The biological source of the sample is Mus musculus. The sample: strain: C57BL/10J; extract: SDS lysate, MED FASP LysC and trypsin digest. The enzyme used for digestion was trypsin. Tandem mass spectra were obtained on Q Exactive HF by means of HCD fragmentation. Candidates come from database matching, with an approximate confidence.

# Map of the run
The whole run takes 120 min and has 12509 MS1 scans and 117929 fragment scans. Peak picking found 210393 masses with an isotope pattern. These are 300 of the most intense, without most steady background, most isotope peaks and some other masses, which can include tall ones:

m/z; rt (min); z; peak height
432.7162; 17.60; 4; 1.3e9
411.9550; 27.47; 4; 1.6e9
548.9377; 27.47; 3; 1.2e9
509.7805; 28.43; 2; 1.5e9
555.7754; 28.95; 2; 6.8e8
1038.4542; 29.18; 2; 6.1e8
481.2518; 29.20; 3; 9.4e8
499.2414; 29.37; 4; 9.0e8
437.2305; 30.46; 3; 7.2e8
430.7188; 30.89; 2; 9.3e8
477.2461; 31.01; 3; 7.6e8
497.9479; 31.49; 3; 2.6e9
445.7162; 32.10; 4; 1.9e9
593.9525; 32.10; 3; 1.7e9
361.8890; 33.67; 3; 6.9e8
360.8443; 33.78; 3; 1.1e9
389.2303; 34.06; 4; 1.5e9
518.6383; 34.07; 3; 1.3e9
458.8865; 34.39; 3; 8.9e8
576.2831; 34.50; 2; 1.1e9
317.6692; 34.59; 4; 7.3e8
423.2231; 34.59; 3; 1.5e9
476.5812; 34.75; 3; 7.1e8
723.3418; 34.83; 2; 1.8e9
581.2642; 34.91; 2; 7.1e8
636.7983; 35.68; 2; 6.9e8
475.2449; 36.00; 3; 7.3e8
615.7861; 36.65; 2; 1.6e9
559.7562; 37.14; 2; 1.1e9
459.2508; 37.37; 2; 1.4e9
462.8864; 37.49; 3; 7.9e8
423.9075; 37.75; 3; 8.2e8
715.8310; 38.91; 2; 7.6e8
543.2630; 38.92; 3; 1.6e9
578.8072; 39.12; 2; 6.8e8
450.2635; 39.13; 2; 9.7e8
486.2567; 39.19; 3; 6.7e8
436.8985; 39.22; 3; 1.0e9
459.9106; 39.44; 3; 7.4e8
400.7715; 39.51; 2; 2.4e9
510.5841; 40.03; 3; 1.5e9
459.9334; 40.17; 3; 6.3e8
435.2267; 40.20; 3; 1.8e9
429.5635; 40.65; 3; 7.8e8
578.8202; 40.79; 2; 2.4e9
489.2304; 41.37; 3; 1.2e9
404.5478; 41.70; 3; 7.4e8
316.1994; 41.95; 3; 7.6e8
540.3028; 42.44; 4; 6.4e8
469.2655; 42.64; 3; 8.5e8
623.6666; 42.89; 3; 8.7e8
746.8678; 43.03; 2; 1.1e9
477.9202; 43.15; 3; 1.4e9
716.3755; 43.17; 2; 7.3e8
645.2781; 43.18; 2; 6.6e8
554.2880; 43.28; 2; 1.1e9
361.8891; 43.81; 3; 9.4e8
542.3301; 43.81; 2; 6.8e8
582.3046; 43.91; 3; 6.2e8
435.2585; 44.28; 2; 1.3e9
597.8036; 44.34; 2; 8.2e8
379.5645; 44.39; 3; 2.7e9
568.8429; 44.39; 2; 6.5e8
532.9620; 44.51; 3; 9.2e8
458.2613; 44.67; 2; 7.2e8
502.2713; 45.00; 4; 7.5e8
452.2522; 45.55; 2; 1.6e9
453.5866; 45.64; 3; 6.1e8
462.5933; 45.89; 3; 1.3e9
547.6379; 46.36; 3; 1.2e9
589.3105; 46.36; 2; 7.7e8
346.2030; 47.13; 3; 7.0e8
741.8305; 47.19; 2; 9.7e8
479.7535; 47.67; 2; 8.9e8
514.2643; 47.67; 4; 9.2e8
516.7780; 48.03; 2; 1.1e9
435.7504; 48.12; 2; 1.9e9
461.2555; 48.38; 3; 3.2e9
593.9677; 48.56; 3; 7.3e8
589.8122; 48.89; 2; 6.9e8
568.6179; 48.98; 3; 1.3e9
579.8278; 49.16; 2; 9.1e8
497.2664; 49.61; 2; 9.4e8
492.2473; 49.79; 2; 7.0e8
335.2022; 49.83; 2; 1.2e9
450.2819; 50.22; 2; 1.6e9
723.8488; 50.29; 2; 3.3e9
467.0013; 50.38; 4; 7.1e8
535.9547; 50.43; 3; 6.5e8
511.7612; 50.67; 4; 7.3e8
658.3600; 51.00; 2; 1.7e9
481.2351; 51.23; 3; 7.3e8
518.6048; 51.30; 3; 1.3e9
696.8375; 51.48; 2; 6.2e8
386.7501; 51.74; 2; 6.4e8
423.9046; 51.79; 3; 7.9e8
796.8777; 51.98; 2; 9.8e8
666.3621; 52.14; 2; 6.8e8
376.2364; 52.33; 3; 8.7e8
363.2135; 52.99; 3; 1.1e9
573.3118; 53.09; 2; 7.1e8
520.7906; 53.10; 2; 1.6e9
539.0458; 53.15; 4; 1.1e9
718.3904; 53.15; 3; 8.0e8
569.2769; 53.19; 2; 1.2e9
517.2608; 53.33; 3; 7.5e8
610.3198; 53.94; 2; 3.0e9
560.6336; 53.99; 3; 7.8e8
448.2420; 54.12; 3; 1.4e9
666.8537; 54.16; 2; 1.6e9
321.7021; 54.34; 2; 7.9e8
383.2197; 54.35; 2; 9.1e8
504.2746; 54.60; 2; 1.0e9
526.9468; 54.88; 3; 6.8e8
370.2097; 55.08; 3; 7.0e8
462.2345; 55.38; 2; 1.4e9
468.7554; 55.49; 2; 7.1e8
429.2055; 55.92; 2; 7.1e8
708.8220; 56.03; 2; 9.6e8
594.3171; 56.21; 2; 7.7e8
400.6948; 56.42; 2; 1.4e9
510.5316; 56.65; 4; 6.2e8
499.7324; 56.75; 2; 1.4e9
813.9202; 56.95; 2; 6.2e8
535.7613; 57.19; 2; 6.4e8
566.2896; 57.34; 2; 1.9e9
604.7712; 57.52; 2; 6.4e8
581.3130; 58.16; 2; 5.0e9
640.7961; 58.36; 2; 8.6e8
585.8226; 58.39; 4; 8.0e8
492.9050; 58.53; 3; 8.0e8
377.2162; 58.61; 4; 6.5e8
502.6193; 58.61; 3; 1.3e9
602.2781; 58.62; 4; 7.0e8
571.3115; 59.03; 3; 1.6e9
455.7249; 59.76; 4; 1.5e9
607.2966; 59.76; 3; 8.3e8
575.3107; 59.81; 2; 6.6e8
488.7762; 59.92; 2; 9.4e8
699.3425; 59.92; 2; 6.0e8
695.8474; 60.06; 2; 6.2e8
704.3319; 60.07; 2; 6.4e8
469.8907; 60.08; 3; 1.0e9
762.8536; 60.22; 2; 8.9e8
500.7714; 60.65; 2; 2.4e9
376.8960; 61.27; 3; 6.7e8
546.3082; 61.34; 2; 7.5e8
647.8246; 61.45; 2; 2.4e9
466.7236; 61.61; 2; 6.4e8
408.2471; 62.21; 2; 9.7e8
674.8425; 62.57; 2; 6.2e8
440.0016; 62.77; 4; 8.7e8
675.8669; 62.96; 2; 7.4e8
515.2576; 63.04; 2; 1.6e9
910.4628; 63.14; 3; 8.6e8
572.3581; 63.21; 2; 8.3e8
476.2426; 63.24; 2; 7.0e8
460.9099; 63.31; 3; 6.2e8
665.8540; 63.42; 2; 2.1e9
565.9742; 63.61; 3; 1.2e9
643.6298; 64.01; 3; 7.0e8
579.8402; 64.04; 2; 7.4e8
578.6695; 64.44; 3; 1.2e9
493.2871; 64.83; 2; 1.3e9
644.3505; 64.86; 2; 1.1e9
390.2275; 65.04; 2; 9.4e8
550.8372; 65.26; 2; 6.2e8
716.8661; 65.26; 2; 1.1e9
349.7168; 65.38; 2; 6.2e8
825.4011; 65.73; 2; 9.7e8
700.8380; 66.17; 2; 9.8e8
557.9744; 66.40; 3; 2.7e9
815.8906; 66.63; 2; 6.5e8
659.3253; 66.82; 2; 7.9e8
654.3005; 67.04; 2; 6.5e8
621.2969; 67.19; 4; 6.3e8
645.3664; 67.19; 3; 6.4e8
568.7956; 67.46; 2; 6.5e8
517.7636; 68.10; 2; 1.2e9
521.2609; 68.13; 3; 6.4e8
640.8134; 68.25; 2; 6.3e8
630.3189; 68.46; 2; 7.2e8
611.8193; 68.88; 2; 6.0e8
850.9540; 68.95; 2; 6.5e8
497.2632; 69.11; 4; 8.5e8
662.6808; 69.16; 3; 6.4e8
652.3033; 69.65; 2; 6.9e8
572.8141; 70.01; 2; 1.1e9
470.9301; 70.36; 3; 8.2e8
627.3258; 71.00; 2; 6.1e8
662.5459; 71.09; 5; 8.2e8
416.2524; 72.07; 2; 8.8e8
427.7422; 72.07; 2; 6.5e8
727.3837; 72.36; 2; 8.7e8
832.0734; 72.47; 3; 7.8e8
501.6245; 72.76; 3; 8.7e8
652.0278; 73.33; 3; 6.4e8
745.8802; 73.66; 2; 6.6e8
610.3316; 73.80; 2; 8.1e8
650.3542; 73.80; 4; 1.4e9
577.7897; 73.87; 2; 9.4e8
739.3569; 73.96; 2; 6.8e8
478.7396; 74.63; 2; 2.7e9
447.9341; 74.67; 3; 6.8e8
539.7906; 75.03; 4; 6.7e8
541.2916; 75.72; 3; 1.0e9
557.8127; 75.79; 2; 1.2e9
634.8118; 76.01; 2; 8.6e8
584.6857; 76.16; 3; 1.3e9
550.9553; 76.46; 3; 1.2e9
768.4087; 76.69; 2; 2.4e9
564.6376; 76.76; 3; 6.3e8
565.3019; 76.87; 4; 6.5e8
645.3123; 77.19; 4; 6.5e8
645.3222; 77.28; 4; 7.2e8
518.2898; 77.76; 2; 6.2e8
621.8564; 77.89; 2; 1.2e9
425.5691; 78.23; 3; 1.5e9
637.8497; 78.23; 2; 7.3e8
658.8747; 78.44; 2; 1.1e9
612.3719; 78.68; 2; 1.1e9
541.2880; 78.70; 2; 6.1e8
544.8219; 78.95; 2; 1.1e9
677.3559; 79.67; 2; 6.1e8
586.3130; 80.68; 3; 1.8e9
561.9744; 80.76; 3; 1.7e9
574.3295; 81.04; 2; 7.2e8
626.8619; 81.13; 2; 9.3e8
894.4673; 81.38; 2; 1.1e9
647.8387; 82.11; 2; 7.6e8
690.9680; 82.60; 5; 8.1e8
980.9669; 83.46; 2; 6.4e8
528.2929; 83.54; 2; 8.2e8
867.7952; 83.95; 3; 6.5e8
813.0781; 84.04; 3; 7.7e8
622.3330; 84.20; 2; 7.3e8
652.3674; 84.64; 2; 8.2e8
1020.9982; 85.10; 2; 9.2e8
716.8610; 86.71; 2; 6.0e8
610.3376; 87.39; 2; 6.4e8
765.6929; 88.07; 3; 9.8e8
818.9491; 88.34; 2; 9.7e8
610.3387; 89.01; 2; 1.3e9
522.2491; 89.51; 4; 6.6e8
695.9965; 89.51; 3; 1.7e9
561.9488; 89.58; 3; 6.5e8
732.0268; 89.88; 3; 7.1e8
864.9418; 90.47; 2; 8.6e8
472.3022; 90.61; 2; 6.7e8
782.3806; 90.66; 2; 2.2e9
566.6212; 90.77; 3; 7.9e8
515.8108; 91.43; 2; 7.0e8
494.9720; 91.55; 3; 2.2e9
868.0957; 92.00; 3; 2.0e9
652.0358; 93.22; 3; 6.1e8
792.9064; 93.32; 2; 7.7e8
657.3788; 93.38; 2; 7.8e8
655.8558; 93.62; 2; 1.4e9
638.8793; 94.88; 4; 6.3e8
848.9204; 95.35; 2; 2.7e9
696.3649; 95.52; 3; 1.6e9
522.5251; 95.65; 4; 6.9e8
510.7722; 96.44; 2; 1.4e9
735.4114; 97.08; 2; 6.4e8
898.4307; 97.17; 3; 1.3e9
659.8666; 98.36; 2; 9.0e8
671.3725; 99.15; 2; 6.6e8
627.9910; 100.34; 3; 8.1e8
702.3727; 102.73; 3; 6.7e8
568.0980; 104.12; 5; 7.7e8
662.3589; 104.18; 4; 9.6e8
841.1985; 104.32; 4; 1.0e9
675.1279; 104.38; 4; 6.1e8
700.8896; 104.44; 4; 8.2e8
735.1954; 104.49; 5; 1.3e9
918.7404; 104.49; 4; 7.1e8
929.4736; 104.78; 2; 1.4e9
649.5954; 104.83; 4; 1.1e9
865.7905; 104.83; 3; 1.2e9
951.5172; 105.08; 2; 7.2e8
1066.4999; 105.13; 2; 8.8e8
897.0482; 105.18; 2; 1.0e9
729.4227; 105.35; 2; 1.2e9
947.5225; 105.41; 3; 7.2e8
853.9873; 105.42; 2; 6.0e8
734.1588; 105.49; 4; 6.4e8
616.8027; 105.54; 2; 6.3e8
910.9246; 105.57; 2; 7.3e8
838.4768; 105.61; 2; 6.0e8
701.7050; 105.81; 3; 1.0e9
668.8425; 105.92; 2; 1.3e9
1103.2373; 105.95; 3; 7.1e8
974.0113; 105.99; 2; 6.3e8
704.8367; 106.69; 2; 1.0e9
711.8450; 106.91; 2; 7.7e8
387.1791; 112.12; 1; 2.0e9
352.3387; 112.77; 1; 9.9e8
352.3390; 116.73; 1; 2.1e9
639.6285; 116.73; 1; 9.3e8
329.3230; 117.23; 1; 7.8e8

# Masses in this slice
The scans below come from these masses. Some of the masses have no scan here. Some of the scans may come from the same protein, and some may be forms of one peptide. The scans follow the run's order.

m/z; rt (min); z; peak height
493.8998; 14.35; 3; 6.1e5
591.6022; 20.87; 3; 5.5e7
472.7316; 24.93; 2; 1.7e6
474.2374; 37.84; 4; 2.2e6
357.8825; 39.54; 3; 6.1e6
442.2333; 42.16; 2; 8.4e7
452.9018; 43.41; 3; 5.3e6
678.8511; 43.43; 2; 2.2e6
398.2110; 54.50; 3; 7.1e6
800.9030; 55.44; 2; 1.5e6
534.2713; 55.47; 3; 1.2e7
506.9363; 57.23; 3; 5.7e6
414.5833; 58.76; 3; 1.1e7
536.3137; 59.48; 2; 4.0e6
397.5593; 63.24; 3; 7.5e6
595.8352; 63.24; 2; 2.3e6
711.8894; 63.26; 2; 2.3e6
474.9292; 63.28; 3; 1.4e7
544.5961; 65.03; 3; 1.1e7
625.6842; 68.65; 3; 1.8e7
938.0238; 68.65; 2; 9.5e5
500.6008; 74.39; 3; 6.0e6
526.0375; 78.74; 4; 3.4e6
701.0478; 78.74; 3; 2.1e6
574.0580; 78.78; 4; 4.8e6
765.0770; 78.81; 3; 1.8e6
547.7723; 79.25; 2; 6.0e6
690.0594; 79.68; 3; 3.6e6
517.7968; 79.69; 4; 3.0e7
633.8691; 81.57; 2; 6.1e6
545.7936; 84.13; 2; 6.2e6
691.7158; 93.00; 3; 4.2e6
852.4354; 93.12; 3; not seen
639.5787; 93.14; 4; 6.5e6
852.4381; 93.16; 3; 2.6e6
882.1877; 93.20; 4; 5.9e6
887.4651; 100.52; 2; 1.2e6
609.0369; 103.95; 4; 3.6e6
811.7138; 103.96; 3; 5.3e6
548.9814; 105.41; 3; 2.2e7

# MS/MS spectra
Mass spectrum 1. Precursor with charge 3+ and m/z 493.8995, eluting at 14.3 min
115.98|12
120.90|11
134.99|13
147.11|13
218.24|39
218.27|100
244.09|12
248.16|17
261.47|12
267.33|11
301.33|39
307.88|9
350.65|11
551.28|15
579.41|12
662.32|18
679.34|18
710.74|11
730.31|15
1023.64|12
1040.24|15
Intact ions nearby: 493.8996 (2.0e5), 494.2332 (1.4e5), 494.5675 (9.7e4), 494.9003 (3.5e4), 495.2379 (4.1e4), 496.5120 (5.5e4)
Ion assignments: 147.11 is y1, 248.16 is y2, 551.28 is y5, 679.34 is y6, 244.09 is b2, 730.31 is b6, 662.32 is y6-NH3
Top candidate: ENRDQSAQCTVTK (confident, 99%)
Protein: E3 ubiquitin-protein ligase HUWE1 (Huwe1, Q7TMY8)

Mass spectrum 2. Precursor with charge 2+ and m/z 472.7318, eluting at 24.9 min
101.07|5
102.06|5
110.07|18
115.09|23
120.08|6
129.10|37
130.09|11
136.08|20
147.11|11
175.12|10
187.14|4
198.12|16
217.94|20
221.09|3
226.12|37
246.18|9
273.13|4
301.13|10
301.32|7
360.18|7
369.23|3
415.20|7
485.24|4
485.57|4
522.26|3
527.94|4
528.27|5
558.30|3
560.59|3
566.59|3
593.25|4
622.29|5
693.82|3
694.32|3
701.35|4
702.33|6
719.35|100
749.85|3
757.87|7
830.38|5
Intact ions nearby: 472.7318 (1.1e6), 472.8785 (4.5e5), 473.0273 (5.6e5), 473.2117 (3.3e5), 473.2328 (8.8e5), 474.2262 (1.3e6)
Ion assignments: no ion series assigned
Top candidate: unidentified

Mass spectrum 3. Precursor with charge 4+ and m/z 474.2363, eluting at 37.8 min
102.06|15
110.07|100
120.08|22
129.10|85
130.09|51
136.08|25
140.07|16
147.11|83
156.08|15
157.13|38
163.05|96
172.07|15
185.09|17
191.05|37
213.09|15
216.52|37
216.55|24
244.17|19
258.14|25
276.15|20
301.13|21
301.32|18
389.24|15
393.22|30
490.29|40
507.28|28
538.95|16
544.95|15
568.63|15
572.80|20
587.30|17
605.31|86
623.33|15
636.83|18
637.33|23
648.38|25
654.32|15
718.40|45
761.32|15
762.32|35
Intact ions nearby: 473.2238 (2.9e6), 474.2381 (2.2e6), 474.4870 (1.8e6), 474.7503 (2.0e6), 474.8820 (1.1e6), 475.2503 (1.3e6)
Ion assignments: 147.11 is y1, 544.95 is y14 3+, 568.63 is y15 3+, 191.05 is b2, 129.10 is y1-H2O, 130.09 is y1-NH3, 163.05 is a2, 102.06 is imm(E), 110.07 is imm(H)
Top candidate: SCASSSHENRPLDLLHK (possible, 60%)
Protein: E3 ubiquitin-protein ligase HUWE1 (Huwe1, Q7TMY8), if the peptide is right

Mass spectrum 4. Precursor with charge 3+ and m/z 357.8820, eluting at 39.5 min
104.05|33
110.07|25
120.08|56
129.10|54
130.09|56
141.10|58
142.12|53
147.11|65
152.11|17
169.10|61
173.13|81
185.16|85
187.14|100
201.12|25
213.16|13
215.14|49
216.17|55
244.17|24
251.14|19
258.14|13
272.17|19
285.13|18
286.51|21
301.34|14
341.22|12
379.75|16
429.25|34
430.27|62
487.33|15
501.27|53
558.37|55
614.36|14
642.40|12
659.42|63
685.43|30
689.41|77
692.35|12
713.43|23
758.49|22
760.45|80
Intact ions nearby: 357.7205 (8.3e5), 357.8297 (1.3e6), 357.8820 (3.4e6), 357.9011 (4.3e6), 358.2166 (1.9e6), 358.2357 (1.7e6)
Ion assignments: 147.11 is y1, 487.33 is y4, 558.37 is y5, 689.41 is y6, 760.45 is y7, 429.25 is y8 2+, 286.51 is y8 3+, 215.14 is b2, 129.10 is y1-H2O, 130.09 is y1-NH3, 187.14 is a2, 104.05 is imm(M)
Top candidate: ITPAMAARIK (confident, 99%)
Protein: E3 ubiquitin-protein ligase HUWE1 (Huwe1, Q7TMY8)

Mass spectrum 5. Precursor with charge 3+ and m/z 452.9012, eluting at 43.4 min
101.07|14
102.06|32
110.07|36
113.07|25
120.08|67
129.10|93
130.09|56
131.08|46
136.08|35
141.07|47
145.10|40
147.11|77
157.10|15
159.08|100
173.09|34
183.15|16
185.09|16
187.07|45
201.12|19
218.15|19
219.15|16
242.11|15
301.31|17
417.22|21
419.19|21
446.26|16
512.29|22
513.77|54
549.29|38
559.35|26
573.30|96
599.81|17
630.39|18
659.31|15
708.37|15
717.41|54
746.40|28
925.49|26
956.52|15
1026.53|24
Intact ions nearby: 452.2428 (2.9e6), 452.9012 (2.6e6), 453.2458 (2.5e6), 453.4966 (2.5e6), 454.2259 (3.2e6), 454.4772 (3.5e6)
Ion assignments: 147.11 is y1, 925.49 is y7, 1026.53 is y8, 513.77 is y8 2+, 549.29 is y9 2+, 599.81 is y10 2+, 159.08 is b2, 129.10 is y1-H2O, 130.09 is y1-NH3, 141.07 is b2-H2O, 242.11 is b3-H2O, 131.08 is a2, 145.10 is internal-TA-CO, 173.09 is internal-TA, 101.07 is imm(Q), 102.06 is imm(E), 120.08 is imm(F)
Top candidate: ASTATAERFFQK (probable, 90%)
Protein: Protein kinase C-binding protein NELL2 (Nell2, Q61220)

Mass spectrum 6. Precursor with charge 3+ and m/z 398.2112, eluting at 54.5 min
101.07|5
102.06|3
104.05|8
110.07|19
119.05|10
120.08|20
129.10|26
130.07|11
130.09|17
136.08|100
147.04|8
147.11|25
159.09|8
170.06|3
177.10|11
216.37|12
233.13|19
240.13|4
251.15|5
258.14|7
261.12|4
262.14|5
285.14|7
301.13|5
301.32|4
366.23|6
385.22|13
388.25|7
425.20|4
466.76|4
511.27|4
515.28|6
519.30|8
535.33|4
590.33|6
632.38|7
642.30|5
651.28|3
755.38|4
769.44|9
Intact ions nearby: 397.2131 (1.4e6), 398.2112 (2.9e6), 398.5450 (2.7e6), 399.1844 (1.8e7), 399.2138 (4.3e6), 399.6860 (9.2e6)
Ion assignments: 147.11 is y1, 388.25 is y3, 519.30 is y4, 632.38 is y5, 769.44 is y6, 385.22 is y6 2+, 466.76 is y7 2+, 515.28 is y8 2+, 261.12 is b2, 129.10 is y1-H2O, 130.09 is y1-NH3, 258.14 is y2-NH3, 233.13 is a2, 251.15 is internal-HL, 301.13 is internal-YH, 511.27 is internal-PYHL, 642.30 is internal-PYHLM, 101.07 is imm(Q), 104.05 is imm(M), 110.07 is imm(H), 136.08 is imm(Y)
Top candidate: YPYHLMLQK (confident, 99%)
Protein: E3 ubiquitin-protein ligase HUWE1 (Huwe1, Q7TMY8)

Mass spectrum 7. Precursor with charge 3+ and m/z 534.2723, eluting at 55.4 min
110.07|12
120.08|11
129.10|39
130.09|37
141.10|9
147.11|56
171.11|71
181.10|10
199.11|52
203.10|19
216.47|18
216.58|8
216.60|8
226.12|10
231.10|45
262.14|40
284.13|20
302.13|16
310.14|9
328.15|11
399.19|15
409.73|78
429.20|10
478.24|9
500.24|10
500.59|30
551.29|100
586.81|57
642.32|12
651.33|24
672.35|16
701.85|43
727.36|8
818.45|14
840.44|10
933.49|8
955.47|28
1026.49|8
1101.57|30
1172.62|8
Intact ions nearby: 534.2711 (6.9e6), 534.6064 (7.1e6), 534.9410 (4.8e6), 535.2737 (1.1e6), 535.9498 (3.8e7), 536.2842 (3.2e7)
Ion assignments: 147.11 is y1, 262.14 is y2, 818.45 is y7, 409.73 is y7 2+, 933.49 is y8, 1101.57 is y10, 551.29 is y10 2+, 1172.62 is y11, 586.81 is y11 2+, 651.33 is y12 2+, 701.85 is y13 2+, 500.59 is y14 3+, 199.11 is b2, 429.20 is b4, 500.24 is b5, 129.10 is y1-H2O, 130.09 is y1-NH3, 642.32 is y12-H2O 2+, 181.10 is b2-H2O, 171.11 is a2, 203.10 is internal-TE-CO, 231.10 is internal-TE, 284.13 is internal-PAD, 302.13 is internal-TEA, 310.14 is internal-PTE-H2O, 328.15 is internal-PTE, 399.19 is internal-PTEA
Top candidate: TPTEAPADCRALIDK (confident, 99%)
Protein: E3 ubiquitin-protein ligase HUWE1 (Huwe1, Q7TMY8)

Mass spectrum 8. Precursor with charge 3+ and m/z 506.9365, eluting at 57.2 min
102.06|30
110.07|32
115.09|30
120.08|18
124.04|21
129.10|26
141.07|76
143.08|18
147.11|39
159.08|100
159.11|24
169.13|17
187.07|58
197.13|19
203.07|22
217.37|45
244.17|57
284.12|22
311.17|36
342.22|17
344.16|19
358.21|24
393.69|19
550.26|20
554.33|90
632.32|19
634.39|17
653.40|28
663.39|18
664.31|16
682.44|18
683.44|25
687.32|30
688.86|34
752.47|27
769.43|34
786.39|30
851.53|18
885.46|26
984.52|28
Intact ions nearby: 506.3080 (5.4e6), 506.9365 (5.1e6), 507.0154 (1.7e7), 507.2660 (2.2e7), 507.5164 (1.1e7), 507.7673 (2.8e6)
Ion assignments: 147.11 is y1, 664.31 is y6, 632.32 is y12 2+, 688.86 is y13 2+, 143.08 is b2, 653.40 is b7, 129.10 is y1-H2O, 115.09 is a2, 102.06 is imm(E)
Top candidate: AALGRALAMAESTEK (probable, 90%)
Protein: E3 ubiquitin-protein ligase HUWE1 (Huwe1, Q7TMY8)
Further peaks fit a co-eluting peptide: GEDSVPDTVHHVVVPVNPK [z=4] - 187.07 is b2, 244.17 is y2, 358.21 is y3, 554.33 is y5, 752.47 is y7, 851.53 is y8

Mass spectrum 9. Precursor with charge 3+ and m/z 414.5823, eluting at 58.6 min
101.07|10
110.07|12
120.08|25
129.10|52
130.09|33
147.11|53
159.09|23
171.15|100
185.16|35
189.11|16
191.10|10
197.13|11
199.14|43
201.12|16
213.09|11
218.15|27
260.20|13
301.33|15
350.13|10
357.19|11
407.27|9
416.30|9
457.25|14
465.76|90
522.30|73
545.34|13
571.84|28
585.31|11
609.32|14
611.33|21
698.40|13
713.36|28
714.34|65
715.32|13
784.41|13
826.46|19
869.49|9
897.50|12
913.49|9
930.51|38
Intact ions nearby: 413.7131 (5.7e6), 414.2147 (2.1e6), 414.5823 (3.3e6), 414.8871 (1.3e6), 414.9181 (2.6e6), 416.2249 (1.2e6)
Ion assignments: 147.11 is y1, 218.15 is y2, 930.51 is y8, 465.76 is y8 2+, 522.30 is y9 2+, 571.84 is y10 2+, 199.14 is b2, 129.10 is y1-H2O, 130.09 is y1-NH3, 201.12 is y2-NH3, 913.49 is y8-NH3, 457.25 is y8-NH3 2+, 171.15 is a2, 585.31 is internal-PRSPF, 101.07 is imm(Q), 120.08 is imm(F)
Top candidate: VVIPRSPFQAK (confident, 99%)
Protein: 2-oxoisovalerate dehydrogenase subunit beta, mitochondrial (Bckdhb, Q6P3A8)

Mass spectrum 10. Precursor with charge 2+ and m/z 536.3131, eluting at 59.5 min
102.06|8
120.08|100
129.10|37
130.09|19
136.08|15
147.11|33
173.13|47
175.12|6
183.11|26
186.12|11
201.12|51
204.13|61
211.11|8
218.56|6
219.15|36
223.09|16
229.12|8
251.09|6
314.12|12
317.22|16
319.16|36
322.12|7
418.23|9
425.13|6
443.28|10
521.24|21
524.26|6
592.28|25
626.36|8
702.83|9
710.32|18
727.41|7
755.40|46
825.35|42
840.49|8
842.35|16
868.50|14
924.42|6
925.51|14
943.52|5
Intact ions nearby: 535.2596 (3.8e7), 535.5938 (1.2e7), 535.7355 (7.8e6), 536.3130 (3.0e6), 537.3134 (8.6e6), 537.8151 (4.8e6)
Ion assignments: 147.11 is y1, 204.13 is y2, 317.22 is y3, 443.28 is y8 2+, 626.36 is b6, 755.40 is b7, 925.51 is b9, 129.10 is y1-H2O, 130.09 is y1-NH3, 186.12 is y2-H2O, 727.41 is a7, 102.06 is imm(E)
Top candidate: ADRLGLELGK (confident, 99%)
Protein: Ribose-phosphate pyrophosphokinase 1 (Prps1, Q9D7G0) (or a close relative)

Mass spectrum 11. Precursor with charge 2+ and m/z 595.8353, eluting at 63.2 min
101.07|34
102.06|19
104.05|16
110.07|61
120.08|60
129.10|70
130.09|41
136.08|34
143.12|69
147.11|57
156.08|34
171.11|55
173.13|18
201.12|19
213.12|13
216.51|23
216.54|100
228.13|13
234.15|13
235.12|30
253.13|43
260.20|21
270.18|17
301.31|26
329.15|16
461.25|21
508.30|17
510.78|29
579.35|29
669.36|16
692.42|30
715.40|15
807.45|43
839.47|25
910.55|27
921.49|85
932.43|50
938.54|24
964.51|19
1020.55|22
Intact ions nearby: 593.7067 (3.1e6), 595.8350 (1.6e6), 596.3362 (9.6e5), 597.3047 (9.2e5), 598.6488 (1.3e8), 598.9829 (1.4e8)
Ion assignments: 156.08 is y1, 253.13 is y2, 508.30 is y4, 579.35 is y5, 692.42 is y6, 807.45 is y7, 921.49 is y8, 461.25 is y8 2+, 1020.55 is y9, 510.78 is y9 2+, 171.11 is b2, 270.18 is b3, 839.47 is b8, 938.54 is b9, 143.12 is a2, 910.55 is a9, 329.15 is internal-VND, 110.07 is imm(H)
Top candidate: GLVNDLARVPH (confident, 99%)
Protein: E3 ubiquitin-protein ligase HUWE1 (Huwe1, Q7TMY8)

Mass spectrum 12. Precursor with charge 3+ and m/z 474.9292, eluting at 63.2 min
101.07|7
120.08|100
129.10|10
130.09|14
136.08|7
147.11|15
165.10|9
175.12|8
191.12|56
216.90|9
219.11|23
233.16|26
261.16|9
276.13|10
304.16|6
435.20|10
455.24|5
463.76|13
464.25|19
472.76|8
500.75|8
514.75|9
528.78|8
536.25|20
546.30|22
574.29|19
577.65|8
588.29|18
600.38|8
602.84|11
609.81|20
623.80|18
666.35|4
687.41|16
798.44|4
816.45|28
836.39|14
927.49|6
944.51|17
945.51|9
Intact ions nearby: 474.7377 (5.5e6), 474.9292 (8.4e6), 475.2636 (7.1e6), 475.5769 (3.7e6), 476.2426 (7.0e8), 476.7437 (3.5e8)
Ion assignments: 147.11 is y1, 600.38 is y5, 687.41 is y6, 816.45 is y7, 944.51 is y8, 472.76 is y8 2+, 546.30 is y9 2+, 602.84 is y10 2+, 219.11 is b2, 129.10 is y1-H2O, 130.09 is y1-NH3, 798.44 is y7-H2O, 927.49 is y8-NH3, 463.76 is y8-H2O 2+, 464.25 is y8-NH3 2+, 191.12 is a2, 233.16 is internal-FL-CO, 261.16 is internal-FL, 276.13 is internal-FQ, 101.07 is imm(Q), 120.08 is imm(F)
Top candidate: AFLFQESPRSIK (confident, 99%)
Protein: Protein kinase C-binding protein NELL2 (Nell2, Q61220)

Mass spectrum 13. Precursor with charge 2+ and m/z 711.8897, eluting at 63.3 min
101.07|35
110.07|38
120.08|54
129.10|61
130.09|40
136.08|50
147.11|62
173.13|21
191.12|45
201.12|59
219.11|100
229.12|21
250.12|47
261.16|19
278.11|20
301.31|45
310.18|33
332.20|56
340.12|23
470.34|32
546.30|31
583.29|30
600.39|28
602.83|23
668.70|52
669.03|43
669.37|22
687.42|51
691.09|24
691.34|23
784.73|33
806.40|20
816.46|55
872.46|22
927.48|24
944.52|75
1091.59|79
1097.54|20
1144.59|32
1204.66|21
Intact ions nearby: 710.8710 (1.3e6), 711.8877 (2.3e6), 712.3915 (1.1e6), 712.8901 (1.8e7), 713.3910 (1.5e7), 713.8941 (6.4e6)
Same neutral mass as scan 12, at another charge and at about the same time. Recurring here: that scan's b2, y1, y5, y6, y7, y8, y9 2+ and y10 2+.
Ion assignments: 147.11 is y1, 600.39 is y5, 687.42 is y6, 816.46 is y7, 944.52 is y8, 1091.59 is y9, 546.30 is y9 2+, 1204.66 is y10, 602.83 is y10 2+, 219.11 is b2, 332.20 is b3, 129.10 is y1-H2O, 130.09 is y1-NH3, 927.48 is y8-NH3, 191.12 is a2, 173.13 is internal-SI-CO, 201.12 is internal-SI, 261.16 is internal-FL, 101.07 is imm(Q), 120.08 is imm(F)
Top candidate: AFLFQESPRSIK (confident, 99%)
Protein: Protein kinase C-binding protein NELL2 (Nell2, Q61220)

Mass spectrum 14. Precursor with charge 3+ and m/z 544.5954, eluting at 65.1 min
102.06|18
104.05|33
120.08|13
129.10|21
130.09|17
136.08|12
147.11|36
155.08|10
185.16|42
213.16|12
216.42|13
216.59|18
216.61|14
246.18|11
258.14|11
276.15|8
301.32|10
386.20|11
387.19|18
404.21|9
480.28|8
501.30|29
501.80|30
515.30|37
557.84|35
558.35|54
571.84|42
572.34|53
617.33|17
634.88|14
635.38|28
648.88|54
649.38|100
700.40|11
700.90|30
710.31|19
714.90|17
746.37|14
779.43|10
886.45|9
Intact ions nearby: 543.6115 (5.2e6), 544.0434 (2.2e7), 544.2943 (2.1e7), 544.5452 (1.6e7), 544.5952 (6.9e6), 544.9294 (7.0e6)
Ion assignments: 147.11 is y1, 246.18 is y2, 886.45 is y8, 710.31 is y13 2+, 213.16 is b2, 129.10 is y1-H2O, 130.09 is y1-NH3, 617.33 is y6-NH3, 185.16 is a2, 102.06 is imm(E), 104.05 is imm(M)
Top candidate: VLDAESMHDCVSVVK (probable, 90%)
Protein: E3 ubiquitin-protein ligase HUWE1 (Huwe1, Q7TMY8)

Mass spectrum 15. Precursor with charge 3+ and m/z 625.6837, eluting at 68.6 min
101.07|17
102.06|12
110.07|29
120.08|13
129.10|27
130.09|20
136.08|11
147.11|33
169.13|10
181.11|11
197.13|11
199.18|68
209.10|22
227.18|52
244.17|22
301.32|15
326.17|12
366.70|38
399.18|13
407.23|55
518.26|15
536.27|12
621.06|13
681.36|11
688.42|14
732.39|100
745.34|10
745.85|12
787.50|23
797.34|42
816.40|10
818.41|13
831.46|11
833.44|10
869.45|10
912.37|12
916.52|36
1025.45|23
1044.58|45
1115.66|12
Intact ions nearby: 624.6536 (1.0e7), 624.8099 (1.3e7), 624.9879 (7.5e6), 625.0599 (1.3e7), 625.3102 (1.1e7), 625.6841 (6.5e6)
Ion assignments: 147.11 is y1, 407.23 is y3, 536.27 is y4, 732.39 is y6, 366.70 is y6 2+, 831.46 is y7, 227.18 is b2, 688.42 is b6, 916.52 is b8, 1044.58 is b9, 129.10 is y1-H2O, 130.09 is y1-NH3, 518.26 is y4-H2O, 199.18 is a2, 169.13 is internal-VP-CO, 197.13 is internal-VP, 326.17 is internal-PVE, 101.07 is imm(Q), 102.06 is imm(E), 136.08 is imm(Y)
Top candidate: ILYRAAVEQVPVEPYK (confident, 99%)
Protein: 2-oxoisovalerate dehydrogenase subunit beta, mitochondrial (Bckdhb, Q6P3A8)

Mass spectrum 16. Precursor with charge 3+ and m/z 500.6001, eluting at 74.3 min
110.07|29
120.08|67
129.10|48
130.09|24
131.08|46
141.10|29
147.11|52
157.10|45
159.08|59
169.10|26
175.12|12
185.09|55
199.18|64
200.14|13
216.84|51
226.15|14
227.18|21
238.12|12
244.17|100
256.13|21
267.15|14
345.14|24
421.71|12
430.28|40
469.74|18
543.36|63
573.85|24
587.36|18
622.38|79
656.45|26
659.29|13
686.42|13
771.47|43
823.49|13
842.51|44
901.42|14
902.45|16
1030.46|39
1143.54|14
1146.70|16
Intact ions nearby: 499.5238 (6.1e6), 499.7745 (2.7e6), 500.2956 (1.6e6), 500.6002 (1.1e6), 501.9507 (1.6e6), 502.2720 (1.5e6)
Ion assignments: 147.11 is y1, 244.17 is y2, 902.45 is y8, 227.18 is b2, 129.10 is y1-H2O, 130.09 is y1-NH3, 226.15 is y2-H2O, 199.18 is a2
Top candidate: LLEEICNLGRDPK (probable, 90%)
Protein: E3 ubiquitin-protein ligase HUWE1 (Huwe1, Q7TMY8)
Further peaks fit a co-eluting peptide: SAADIIALAR [z=2] - 159.08 is b2, 175.12 is y1, 345.14 is b4, 430.28 is y4, 543.36 is y5, 656.45 is y6, 771.47 is y7, 842.51 is y8

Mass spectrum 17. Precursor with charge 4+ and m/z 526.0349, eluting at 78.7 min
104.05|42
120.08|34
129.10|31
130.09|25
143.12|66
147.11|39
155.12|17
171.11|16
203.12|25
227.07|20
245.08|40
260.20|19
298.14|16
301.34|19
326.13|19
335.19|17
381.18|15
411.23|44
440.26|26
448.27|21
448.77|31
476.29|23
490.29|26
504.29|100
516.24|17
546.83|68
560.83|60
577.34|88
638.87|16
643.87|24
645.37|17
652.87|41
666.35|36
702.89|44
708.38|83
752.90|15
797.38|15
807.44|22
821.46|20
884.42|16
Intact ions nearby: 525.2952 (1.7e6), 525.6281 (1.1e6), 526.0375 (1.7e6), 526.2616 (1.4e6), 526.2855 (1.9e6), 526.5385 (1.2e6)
Ion assignments: 147.11 is y1, 335.19 is y3, 448.27 is y4, 666.35 is y6, 797.38 is y7, 884.42 is y8, 440.26 is b8 2+, 504.29 is b9 2+, 560.83 is b10 2+, 652.87 is b12 2+, 129.10 is y1-H2O, 130.09 is y1-NH3, 643.87 is b12-H2O 2+, 752.90 is b14-H2O 2+, 104.05 is imm(M)
Top candidate: RPLGGRELQLPSMSMLTSK (confident, 99%)
Protein: E3 ubiquitin-protein ligase HUWE1 (Huwe1, Q7TMY8)
Further peaks fit a co-eluting peptide: EDVMTCLIK [z=2] - 245.08 is b2, 260.20 is y2, 476.29 is y4, 577.34 is y5, 708.38 is y6, 807.44 is y7

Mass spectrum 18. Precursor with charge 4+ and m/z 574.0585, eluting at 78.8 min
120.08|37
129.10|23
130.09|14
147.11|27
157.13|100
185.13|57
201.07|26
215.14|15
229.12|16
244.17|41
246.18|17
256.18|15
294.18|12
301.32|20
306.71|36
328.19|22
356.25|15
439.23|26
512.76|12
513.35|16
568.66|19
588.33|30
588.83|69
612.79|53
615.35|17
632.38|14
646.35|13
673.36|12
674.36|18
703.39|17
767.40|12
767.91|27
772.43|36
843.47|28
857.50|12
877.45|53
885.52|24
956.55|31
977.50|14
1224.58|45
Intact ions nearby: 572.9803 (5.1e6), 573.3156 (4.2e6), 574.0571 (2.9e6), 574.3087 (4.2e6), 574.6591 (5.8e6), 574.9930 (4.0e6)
Ion assignments: 147.11 is y1, 877.45 is y7, 439.23 is y7 2+, 512.76 is y8 2+, 1224.58 is y10, 612.79 is y10 2+, 185.13 is b2, 956.55 is b10, 129.10 is y1-H2O, 130.09 is y1-NH3, 157.13 is a2, 244.17 is a3, 201.07 is internal-PC, 256.18 is internal-RV, 120.08 is imm(F)
Top candidate: IASASRVTAVIPCFPYARQDK (probable, 90%)
Protein: Ribose-phosphate pyrophosphokinase 1 (Prps1, Q9D7G0)

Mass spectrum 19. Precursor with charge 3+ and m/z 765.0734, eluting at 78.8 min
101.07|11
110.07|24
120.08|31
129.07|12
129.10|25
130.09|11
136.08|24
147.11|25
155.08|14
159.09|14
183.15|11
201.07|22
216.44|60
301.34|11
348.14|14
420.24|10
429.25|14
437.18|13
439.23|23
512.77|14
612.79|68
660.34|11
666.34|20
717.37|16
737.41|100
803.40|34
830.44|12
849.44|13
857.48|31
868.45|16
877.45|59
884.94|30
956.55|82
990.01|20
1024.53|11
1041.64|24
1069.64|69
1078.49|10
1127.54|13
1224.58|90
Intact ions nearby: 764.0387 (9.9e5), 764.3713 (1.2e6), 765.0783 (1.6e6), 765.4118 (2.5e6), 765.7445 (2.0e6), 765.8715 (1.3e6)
Same neutral mass as scan 18, at another charge and at about the same time. Shared peaks include scan 18's b10, y1, y7, y7 2+, y8 2+, y10 and y10 2+.
Ion assignments: 147.11 is y1, 877.45 is y7, 439.23 is y7 2+, 1024.53 is y8, 512.77 is y8 2+, 1127.54 is y9, 1224.58 is y10, 612.79 is y10 2+, 857.48 is b9, 429.25 is b9 2+, 956.55 is b10, 1069.64 is b11, 129.10 is y1-H2O, 130.09 is y1-NH3, 660.34 is y11-H2O 2+, 420.24 is b9-H2O 2+, 830.44 is b16-NH3 2+, 1041.64 is a11, 201.07 is internal-PC, 348.14 is internal-PCF, 101.07 is imm(Q), 120.08 is imm(F), 136.08 is imm(Y)
Top candidate: IASASRVTAVIPCFPYARQDK (probable, 90%)
Protein: Ribose-phosphate pyrophosphokinase 1 (Prps1, Q9D7G0)

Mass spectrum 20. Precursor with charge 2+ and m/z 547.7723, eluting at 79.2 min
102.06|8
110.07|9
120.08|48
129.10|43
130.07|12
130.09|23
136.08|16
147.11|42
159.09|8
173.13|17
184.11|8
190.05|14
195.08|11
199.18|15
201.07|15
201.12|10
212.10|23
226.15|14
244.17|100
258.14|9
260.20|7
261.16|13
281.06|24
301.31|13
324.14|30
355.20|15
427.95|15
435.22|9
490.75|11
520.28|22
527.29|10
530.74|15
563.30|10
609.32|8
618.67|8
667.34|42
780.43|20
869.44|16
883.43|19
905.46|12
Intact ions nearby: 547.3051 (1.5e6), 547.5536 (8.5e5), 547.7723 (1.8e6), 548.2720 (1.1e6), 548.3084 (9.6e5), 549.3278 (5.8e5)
Ion assignments: 147.11 is y1, 244.17 is y2, 520.28 is y4, 667.34 is y5, 780.43 is y6, 883.43 is y7, 490.75 is y8 2+, 212.10 is b2, 129.10 is y1-H2O, 130.09 is y1-NH3, 226.15 is y2-H2O, 355.20 is y3-H2O, 195.08 is b2-NH3, 184.11 is a2, 201.07 is internal-PC, 261.16 is internal-IF, 102.06 is imm(E), 120.08 is imm(F)
Top candidate: NPCIFFEPK (confident, 99%)
Protein: 2-oxoisovalerate dehydrogenase subunit beta, mitochondrial (Bckdhb, Q6P3A8)

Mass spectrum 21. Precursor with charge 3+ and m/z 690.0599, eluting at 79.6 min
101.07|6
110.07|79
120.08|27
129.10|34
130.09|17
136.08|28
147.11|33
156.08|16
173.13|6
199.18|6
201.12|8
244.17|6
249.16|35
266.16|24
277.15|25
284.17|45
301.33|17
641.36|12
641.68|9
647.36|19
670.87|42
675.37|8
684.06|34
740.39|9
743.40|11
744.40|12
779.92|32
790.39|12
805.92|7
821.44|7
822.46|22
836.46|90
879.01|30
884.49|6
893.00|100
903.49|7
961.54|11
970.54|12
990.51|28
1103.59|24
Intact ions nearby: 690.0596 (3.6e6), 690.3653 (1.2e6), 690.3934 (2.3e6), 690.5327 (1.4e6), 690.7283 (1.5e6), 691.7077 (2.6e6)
Ion assignments: 147.11 is y1, 284.17 is y2, 743.40 is b7, 670.87 is b12 2+, 744.40 is b13 2+, 779.92 is b14 2+, 836.46 is b15 2+, 893.00 is b16 2+, 961.54 is b17 2+, 129.10 is y1-H2O, 130.09 is y1-NH3, 266.16 is y2-H2O, 120.08 is b2-NH3 2+, 884.49 is b16-NH3 2+, 684.06 is p-H2O 3+, 173.13 is internal-VT-CO, 201.12 is internal-VT, 110.07 is imm(H)
Top candidate: RVTSIADRLNVDFALIHK (probable, 90%)
Protein: Ribose-phosphate pyrophosphokinase 1 (Prps1, Q9D7G0)

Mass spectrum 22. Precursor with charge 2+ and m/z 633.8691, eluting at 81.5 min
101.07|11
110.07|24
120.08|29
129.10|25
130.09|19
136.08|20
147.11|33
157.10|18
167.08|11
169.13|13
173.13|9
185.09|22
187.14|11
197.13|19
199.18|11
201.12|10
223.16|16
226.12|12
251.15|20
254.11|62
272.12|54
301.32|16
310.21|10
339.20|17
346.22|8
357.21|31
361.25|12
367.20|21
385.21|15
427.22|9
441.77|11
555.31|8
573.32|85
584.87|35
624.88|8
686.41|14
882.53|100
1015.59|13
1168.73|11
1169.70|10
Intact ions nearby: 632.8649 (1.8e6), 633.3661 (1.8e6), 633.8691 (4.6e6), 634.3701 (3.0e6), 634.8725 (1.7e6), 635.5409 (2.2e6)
Ion assignments: 147.11 is y1, 361.25 is y3, 573.32 is y5, 686.41 is y6, 882.53 is y8, 441.77 is y8 2+, 185.09 is b2, 272.12 is b3, 385.21 is b4, 129.10 is y1-H2O, 130.09 is y1-NH3, 555.31 is y5-H2O, 167.08 is b2-H2O, 254.11 is b3-H2O, 367.20 is b4-H2O, 157.10 is a2, 357.21 is a4, 169.13 is internal-PV-CO, 173.13 is internal-SL-CO, 197.13 is internal-PV, 201.12 is internal-SL, 310.21 is internal-LPV, 427.22 is internal-IPDT
Top candidate: PSSLPVIPDTIK (confident, 99%)
Protein: E3 ubiquitin-protein ligase HUWE1 (Huwe1, Q7TMY8)

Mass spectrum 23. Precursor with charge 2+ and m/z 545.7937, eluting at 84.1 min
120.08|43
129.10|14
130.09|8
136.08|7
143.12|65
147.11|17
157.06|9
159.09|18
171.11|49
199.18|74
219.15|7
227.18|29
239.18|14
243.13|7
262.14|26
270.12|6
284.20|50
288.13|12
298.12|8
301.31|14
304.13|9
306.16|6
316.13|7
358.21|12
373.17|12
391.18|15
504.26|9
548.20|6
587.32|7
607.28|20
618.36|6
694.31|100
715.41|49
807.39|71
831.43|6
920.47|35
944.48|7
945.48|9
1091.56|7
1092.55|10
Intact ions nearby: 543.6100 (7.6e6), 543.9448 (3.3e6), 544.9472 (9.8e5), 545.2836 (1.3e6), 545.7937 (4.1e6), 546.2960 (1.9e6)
Ion assignments: 147.11 is y1, 262.14 is y2, 391.18 is y3, 504.26 is y4, 607.28 is y5, 694.31 is y6, 807.39 is y7, 920.47 is y8, 171.11 is b2, 284.20 is b3, 587.32 is b6, 944.48 is b9, 129.10 is y1-H2O, 130.09 is y1-NH3, 373.17 is y3-H2O, 143.12 is a2, 199.18 is internal-LL-CO, 227.18 is internal-LL, 243.13 is internal-IE, 304.13 is internal-LSC
Top candidate: GLLLSCIEDK (confident, 99%)
Protein: 2-oxoisovalerate dehydrogenase subunit beta, mitochondrial (Bckdhb, Q6P3A8)

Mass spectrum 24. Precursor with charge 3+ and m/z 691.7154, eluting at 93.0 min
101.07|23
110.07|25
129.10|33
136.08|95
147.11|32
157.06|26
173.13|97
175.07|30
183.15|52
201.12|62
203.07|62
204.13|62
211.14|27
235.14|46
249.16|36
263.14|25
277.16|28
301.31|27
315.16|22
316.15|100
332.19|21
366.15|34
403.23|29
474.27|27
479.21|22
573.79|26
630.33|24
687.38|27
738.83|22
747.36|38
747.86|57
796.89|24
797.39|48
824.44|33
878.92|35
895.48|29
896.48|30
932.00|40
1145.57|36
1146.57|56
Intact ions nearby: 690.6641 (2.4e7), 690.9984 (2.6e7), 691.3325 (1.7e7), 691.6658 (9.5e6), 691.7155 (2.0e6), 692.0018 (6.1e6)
Ion assignments: no ion series assigned
Top candidate: no reliable match

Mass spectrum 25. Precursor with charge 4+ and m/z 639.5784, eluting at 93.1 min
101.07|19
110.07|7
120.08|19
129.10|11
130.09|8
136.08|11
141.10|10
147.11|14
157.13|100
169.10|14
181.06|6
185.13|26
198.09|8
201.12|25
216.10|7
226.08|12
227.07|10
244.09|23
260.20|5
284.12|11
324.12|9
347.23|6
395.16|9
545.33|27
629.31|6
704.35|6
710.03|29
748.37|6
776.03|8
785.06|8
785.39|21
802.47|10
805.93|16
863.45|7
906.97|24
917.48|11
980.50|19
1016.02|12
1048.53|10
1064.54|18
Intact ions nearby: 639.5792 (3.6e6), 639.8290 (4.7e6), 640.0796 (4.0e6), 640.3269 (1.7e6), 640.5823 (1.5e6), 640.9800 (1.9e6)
Ion assignments: 147.11 is y1, 260.20 is y2, 347.23 is y3, 545.33 is y5, 802.47 is y8, 917.48 is y9, 1048.53 is y10, 805.93 is y15 2+, 863.45 is y16 2+, 906.97 is y17 2+, 980.50 is y18 2+, 1016.02 is y19 2+, 1064.54 is y20 2+, 710.03 is y20 3+, 748.37 is y21 3+, 185.13 is b2, 129.10 is y1-H2O, 130.09 is y1-NH3, 157.13 is a2, 141.10 is internal-PA-CO, 169.10 is internal-PA, 201.12 is internal-SL, 216.10 is internal-QD-CO, 244.09 is internal-QD, 284.12 is internal-DPA, 101.07 is imm(Q), 110.07 is imm(H), 120.08 is imm(F)
Top candidate: AIQDPAFSDGIRHVMDGSLPTSLK (confident, 99%)
Protein: E3 ubiquitin-protein ligase HUWE1 (Huwe1, Q7TMY8)

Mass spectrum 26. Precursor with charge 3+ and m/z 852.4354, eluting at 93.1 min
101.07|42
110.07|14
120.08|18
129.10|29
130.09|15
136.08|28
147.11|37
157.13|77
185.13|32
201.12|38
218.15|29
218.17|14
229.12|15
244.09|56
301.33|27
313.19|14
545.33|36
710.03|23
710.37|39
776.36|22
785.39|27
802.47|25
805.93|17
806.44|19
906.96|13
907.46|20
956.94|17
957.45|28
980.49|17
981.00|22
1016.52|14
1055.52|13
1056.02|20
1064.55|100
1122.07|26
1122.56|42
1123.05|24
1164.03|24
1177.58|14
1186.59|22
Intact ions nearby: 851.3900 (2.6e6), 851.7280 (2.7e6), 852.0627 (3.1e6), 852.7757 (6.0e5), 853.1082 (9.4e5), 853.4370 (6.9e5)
The same neutral mass as scan 25, in a different charge state and at about the same time. Shared peaks include scan 25's b2, y1, y5, y8, y15 2+, y17 2+, y18 2+ and y20 2+.
Ion assignments: 147.11 is y1, 545.33 is y5, 802.47 is y8, 805.93 is y15 2+, 906.96 is y17 2+, 980.49 is y18 2+, 1064.55 is y20 2+, 1122.07 is y21 2+, 185.13 is b2, 313.19 is b3, 129.10 is y1-H2O, 130.09 is y1-NH3, 1056.02 is y20-NH3 2+, 1177.58 is y22-NH3 2+, 157.13 is a2, 201.12 is internal-SL, 244.09 is internal-QD, 101.07 is imm(Q), 110.07 is imm(H), 120.08 is imm(F), 806.44 is y15 2+ iso1, 907.46 is y17 2+ iso1, 981.00 is y18 2+ iso1, 1122.56 is y21 2+ iso1
Top candidate: AIQDPAFSDGIRHVMDGSLPTSLK (probable, 90%)
Protein: E3 ubiquitin-protein ligase HUWE1 (Huwe1, Q7TMY8)

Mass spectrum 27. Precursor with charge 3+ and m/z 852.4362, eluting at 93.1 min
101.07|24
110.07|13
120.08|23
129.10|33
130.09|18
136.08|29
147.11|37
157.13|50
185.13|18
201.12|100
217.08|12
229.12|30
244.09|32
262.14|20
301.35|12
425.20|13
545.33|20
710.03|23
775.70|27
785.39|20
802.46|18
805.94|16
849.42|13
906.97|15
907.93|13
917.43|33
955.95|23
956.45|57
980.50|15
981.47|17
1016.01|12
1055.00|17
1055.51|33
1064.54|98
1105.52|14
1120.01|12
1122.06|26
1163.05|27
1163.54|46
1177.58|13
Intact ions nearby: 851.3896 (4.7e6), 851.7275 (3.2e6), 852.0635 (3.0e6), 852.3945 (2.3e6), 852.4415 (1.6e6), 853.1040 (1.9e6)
The same neutral mass as scan 25, in a different charge state and at about the same time. Shared peaks include that scan's y1, y5, y8, y15 2+, y17 2+, y18 2+, y19 2+ and y20 2+.
Ion assignments: 147.11 is y1, 545.33 is y5, 802.46 is y8, 805.94 is y15 2+, 906.97 is y17 2+, 980.50 is y18 2+, 1016.01 is y19 2+, 1064.54 is y20 2+, 1122.06 is y21 2+, 185.13 is b2, 129.10 is y1-H2O, 130.09 is y1-NH3, 1177.58 is y22-NH3 2+, 157.13 is a2, 101.07 is imm(Q), 110.07 is imm(H), 120.08 is imm(F)
Top candidate: AIQDPAFSDGIRHVMDGSLPTSLK (probable, 90%)
Protein: E3 ubiquitin-protein ligase HUWE1 (Huwe1, Q7TMY8)

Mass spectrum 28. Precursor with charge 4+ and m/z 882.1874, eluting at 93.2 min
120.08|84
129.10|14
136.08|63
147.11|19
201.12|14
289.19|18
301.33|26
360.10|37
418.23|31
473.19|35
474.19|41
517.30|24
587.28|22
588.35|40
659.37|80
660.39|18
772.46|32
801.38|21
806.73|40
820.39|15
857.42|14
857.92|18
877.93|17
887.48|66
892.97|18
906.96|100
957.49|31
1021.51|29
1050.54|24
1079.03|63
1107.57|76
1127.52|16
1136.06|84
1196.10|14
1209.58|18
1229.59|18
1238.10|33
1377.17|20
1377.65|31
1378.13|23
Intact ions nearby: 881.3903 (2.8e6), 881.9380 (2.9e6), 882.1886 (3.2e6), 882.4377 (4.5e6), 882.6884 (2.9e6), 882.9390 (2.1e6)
Ion assignments: no ion series assigned
Top candidate: none found

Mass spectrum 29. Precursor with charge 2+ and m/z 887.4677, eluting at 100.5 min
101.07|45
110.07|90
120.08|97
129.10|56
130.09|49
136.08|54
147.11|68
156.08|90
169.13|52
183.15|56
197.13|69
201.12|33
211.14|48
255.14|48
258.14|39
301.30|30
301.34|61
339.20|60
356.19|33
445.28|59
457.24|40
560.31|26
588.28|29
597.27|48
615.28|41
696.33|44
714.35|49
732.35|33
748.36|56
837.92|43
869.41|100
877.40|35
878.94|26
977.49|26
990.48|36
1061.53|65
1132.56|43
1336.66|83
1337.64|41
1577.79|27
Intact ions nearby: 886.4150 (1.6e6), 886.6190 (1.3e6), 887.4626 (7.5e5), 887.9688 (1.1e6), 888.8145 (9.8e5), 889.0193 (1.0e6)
Ion assignments: 147.11 is y1, 445.28 is y4, 560.31 is y5, 748.36 is y7, 877.40 is y8, 990.48 is y9, 1061.53 is y10, 1132.56 is y11, 1336.66 is y13, 1577.79 is y15, 837.92 is y16 2+, 197.13 is b2, 129.10 is y1-H2O, 130.09 is y1-NH3, 258.14 is y2-NH3, 169.13 is a2, 878.94 is p-NH3 2+, 183.15 is internal-PL-CO, 211.14 is internal-PL, 339.20 is internal-PLQ, 101.07 is imm(Q), 120.08 is imm(F)
Top candidate: VPLQGFAALEGMN[Deamidated]GIQK (confident, 99%)
Protein: E3 ubiquitin-protein ligase HUWE1 (Huwe1, Q7TMY8)

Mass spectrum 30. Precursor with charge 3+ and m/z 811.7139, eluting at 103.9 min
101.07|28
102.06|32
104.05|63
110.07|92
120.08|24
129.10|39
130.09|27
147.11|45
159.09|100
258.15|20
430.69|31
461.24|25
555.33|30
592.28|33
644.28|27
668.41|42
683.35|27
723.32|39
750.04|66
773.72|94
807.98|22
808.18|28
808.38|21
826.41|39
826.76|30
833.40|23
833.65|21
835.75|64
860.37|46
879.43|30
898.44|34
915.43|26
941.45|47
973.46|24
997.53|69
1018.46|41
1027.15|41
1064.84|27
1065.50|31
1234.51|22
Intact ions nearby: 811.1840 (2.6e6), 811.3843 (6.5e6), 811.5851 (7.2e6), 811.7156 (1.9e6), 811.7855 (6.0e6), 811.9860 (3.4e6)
Ion assignments: 147.11 is y1, 644.28 is y6, 915.43 is y9, 1234.51 is y12, 555.33 is b5, 668.41 is b6, 997.53 is b9, 129.10 is y1-H2O, 130.09 is y1-NH3, 104.05 is imm(M), 110.07 is imm(H)
Top candidate: DRVAILVDDMADTCGTICHAADK (probable, 90%)
Protein: Ribose-phosphate pyrophosphokinase 1 (Prps1, Q9D7G0) (or a close relative)

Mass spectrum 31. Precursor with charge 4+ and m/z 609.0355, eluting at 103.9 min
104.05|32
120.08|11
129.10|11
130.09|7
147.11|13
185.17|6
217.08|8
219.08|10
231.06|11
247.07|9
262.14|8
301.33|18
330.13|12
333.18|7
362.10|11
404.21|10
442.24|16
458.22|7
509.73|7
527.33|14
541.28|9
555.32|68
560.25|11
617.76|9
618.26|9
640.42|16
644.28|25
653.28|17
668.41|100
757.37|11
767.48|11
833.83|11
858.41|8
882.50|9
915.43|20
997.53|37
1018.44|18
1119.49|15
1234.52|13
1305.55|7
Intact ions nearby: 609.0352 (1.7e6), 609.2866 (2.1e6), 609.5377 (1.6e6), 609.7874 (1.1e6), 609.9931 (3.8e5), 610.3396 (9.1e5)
Same neutral mass as scan 30, in a different charge state and at about the same time. Shared peaks include that scan's b5, b6, b9, y1, y6, y9 and y12.
Ion assignments: 147.11 is y1, 262.14 is y2, 333.18 is y3, 404.21 is y4, 541.28 is y5, 644.28 is y6, 757.37 is y7, 858.41 is y8, 915.43 is y9, 458.22 is y9 2+, 1018.44 is y10, 509.73 is y10 2+, 1119.49 is y11, 560.25 is y11 2+, 1234.52 is y12, 617.76 is y12 2+, 1305.55 is y13, 653.28 is y13 2+, 833.83 is y16 2+, 442.24 is b4, 555.32 is b5, 668.41 is b6, 767.48 is b7, 882.50 is b8, 997.53 is b9, 129.10 is y1-H2O, 130.09 is y1-NH3, 527.33 is a5, 640.42 is a6, 217.08 is internal-DT, 219.08 is internal-DM-CO, 231.06 is internal-DD, 247.07 is internal-DM, 330.13 is internal-VDD, 362.10 is internal-DDM, 104.05 is imm(M), 618.26 is y12 2+ iso1
Top candidate: DRVAILVDDMADTCGTICHAADK (confident, 99%)
Protein: Ribose-phosphate pyrophosphokinase 1 (Prps1, Q9D7G0) (or a close relative)

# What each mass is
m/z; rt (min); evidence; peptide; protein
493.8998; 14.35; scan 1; ENRDQSAQCTVTK; Huwe1
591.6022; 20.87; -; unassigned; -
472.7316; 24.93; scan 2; unassigned; -
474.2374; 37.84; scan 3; SCASSSHENRPLDLLHK (uncertain); Huwe1, if the peptide is right
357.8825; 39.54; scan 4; ITPAMAARIK; Huwe1
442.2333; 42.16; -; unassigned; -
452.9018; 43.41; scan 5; ASTATAERFFQK; Nell2
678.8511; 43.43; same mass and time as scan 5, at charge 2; ASTATAERFFQK; Nell2
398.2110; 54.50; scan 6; YPYHLMLQK; Huwe1
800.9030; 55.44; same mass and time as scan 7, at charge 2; TPTEAPADCRALIDK; Huwe1
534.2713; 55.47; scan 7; TPTEAPADCRALIDK; Huwe1
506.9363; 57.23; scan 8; AALGRALAMAESTEK; Huwe1
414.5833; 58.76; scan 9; VVIPRSPFQAK; Bckdhb
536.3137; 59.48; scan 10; ADRLGLELGK; Prps1 (or a close relative)
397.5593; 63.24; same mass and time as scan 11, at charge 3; GLVNDLARVPH; Huwe1
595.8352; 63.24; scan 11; GLVNDLARVPH; Huwe1
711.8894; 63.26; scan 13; AFLFQESPRSIK; Nell2
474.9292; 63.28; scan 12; AFLFQESPRSIK; Nell2
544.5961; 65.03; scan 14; VLDAESMHDCVSVVK; Huwe1
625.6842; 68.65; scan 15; ILYRAAVEQVPVEPYK; Bckdhb
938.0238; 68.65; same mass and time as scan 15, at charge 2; ILYRAAVEQVPVEPYK; Bckdhb
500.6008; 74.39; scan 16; LLEEICNLGRDPK; Huwe1
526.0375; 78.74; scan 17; RPLGGRELQLPSMSMLTSK; Huwe1
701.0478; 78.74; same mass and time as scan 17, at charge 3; RPLGGRELQLPSMSMLTSK; Huwe1
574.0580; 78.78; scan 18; IASASRVTAVIPCFPYARQDK; Prps1
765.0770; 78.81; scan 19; IASASRVTAVIPCFPYARQDK; Prps1
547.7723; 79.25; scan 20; NPCIFFEPK; Bckdhb
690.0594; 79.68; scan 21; RVTSIADRLNVDFALIHK; Prps1
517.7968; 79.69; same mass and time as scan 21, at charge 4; RVTSIADRLNVDFALIHK; Prps1
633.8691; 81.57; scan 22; PSSLPVIPDTIK; Huwe1
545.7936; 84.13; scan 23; GLLLSCIEDK; Bckdhb
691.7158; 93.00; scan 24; unassigned; -
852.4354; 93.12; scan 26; AIQDPAFSDGIRHVMDGSLPTSLK; Huwe1
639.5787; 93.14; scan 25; AIQDPAFSDGIRHVMDGSLPTSLK; Huwe1
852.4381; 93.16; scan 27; AIQDPAFSDGIRHVMDGSLPTSLK; Huwe1
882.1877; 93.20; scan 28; unassigned; -
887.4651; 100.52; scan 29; VPLQGFAALEGMN[Deamidated]GIQK; Huwe1
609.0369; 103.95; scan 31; DRVAILVDDMADTCGTICHAADK; Prps1 (or a close relative)
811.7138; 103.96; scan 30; DRVAILVDDMADTCGTICHAADK; Prps1 (or a close relative)
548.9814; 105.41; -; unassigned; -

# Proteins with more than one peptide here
- Scans 1, 4, 6, 7, 8, 11, 14, 16, 17, 22, 25, 26, 27 and 29: 12 peptides of E3 ubiquitin-protein ligase HUWE1 (Huwe1, Q7TMY8). These scans cover residues 11-25, 518-541, 684-696, 1038-1047, 1148-1156, 1932-1943, 2158-2172, 2220-2230, 2657-2671, 2713-2725, 3699-3717 and 4309-4325 of its 4377 residues. Scan 3 may belong here too.
- Scans 5, 12 and 13: 2 peptides of Protein kinase C-binding protein NELL2 (Nell2, Q61220). These scans cover residues 60-83 of its 819 residues.
- Scans 9, 15, 20 and 23: 4 peptides of 2-oxoisovalerate dehydrogenase subunit beta, mitochondrial (Bckdhb, Q6P3A8). These scans cover residues 210-255 of its 390 residues.
- Scans 10, 18, 19, 21, 30 and 31: 4 peptides of Ribose-phosphate pyrophosphokinase 1 (Prps1, Q9D7G0). These scans cover residues 20-29, 79-99, 177-194 and 213-235 of its 318 residues. 2 of the peptides could also come from a close relative.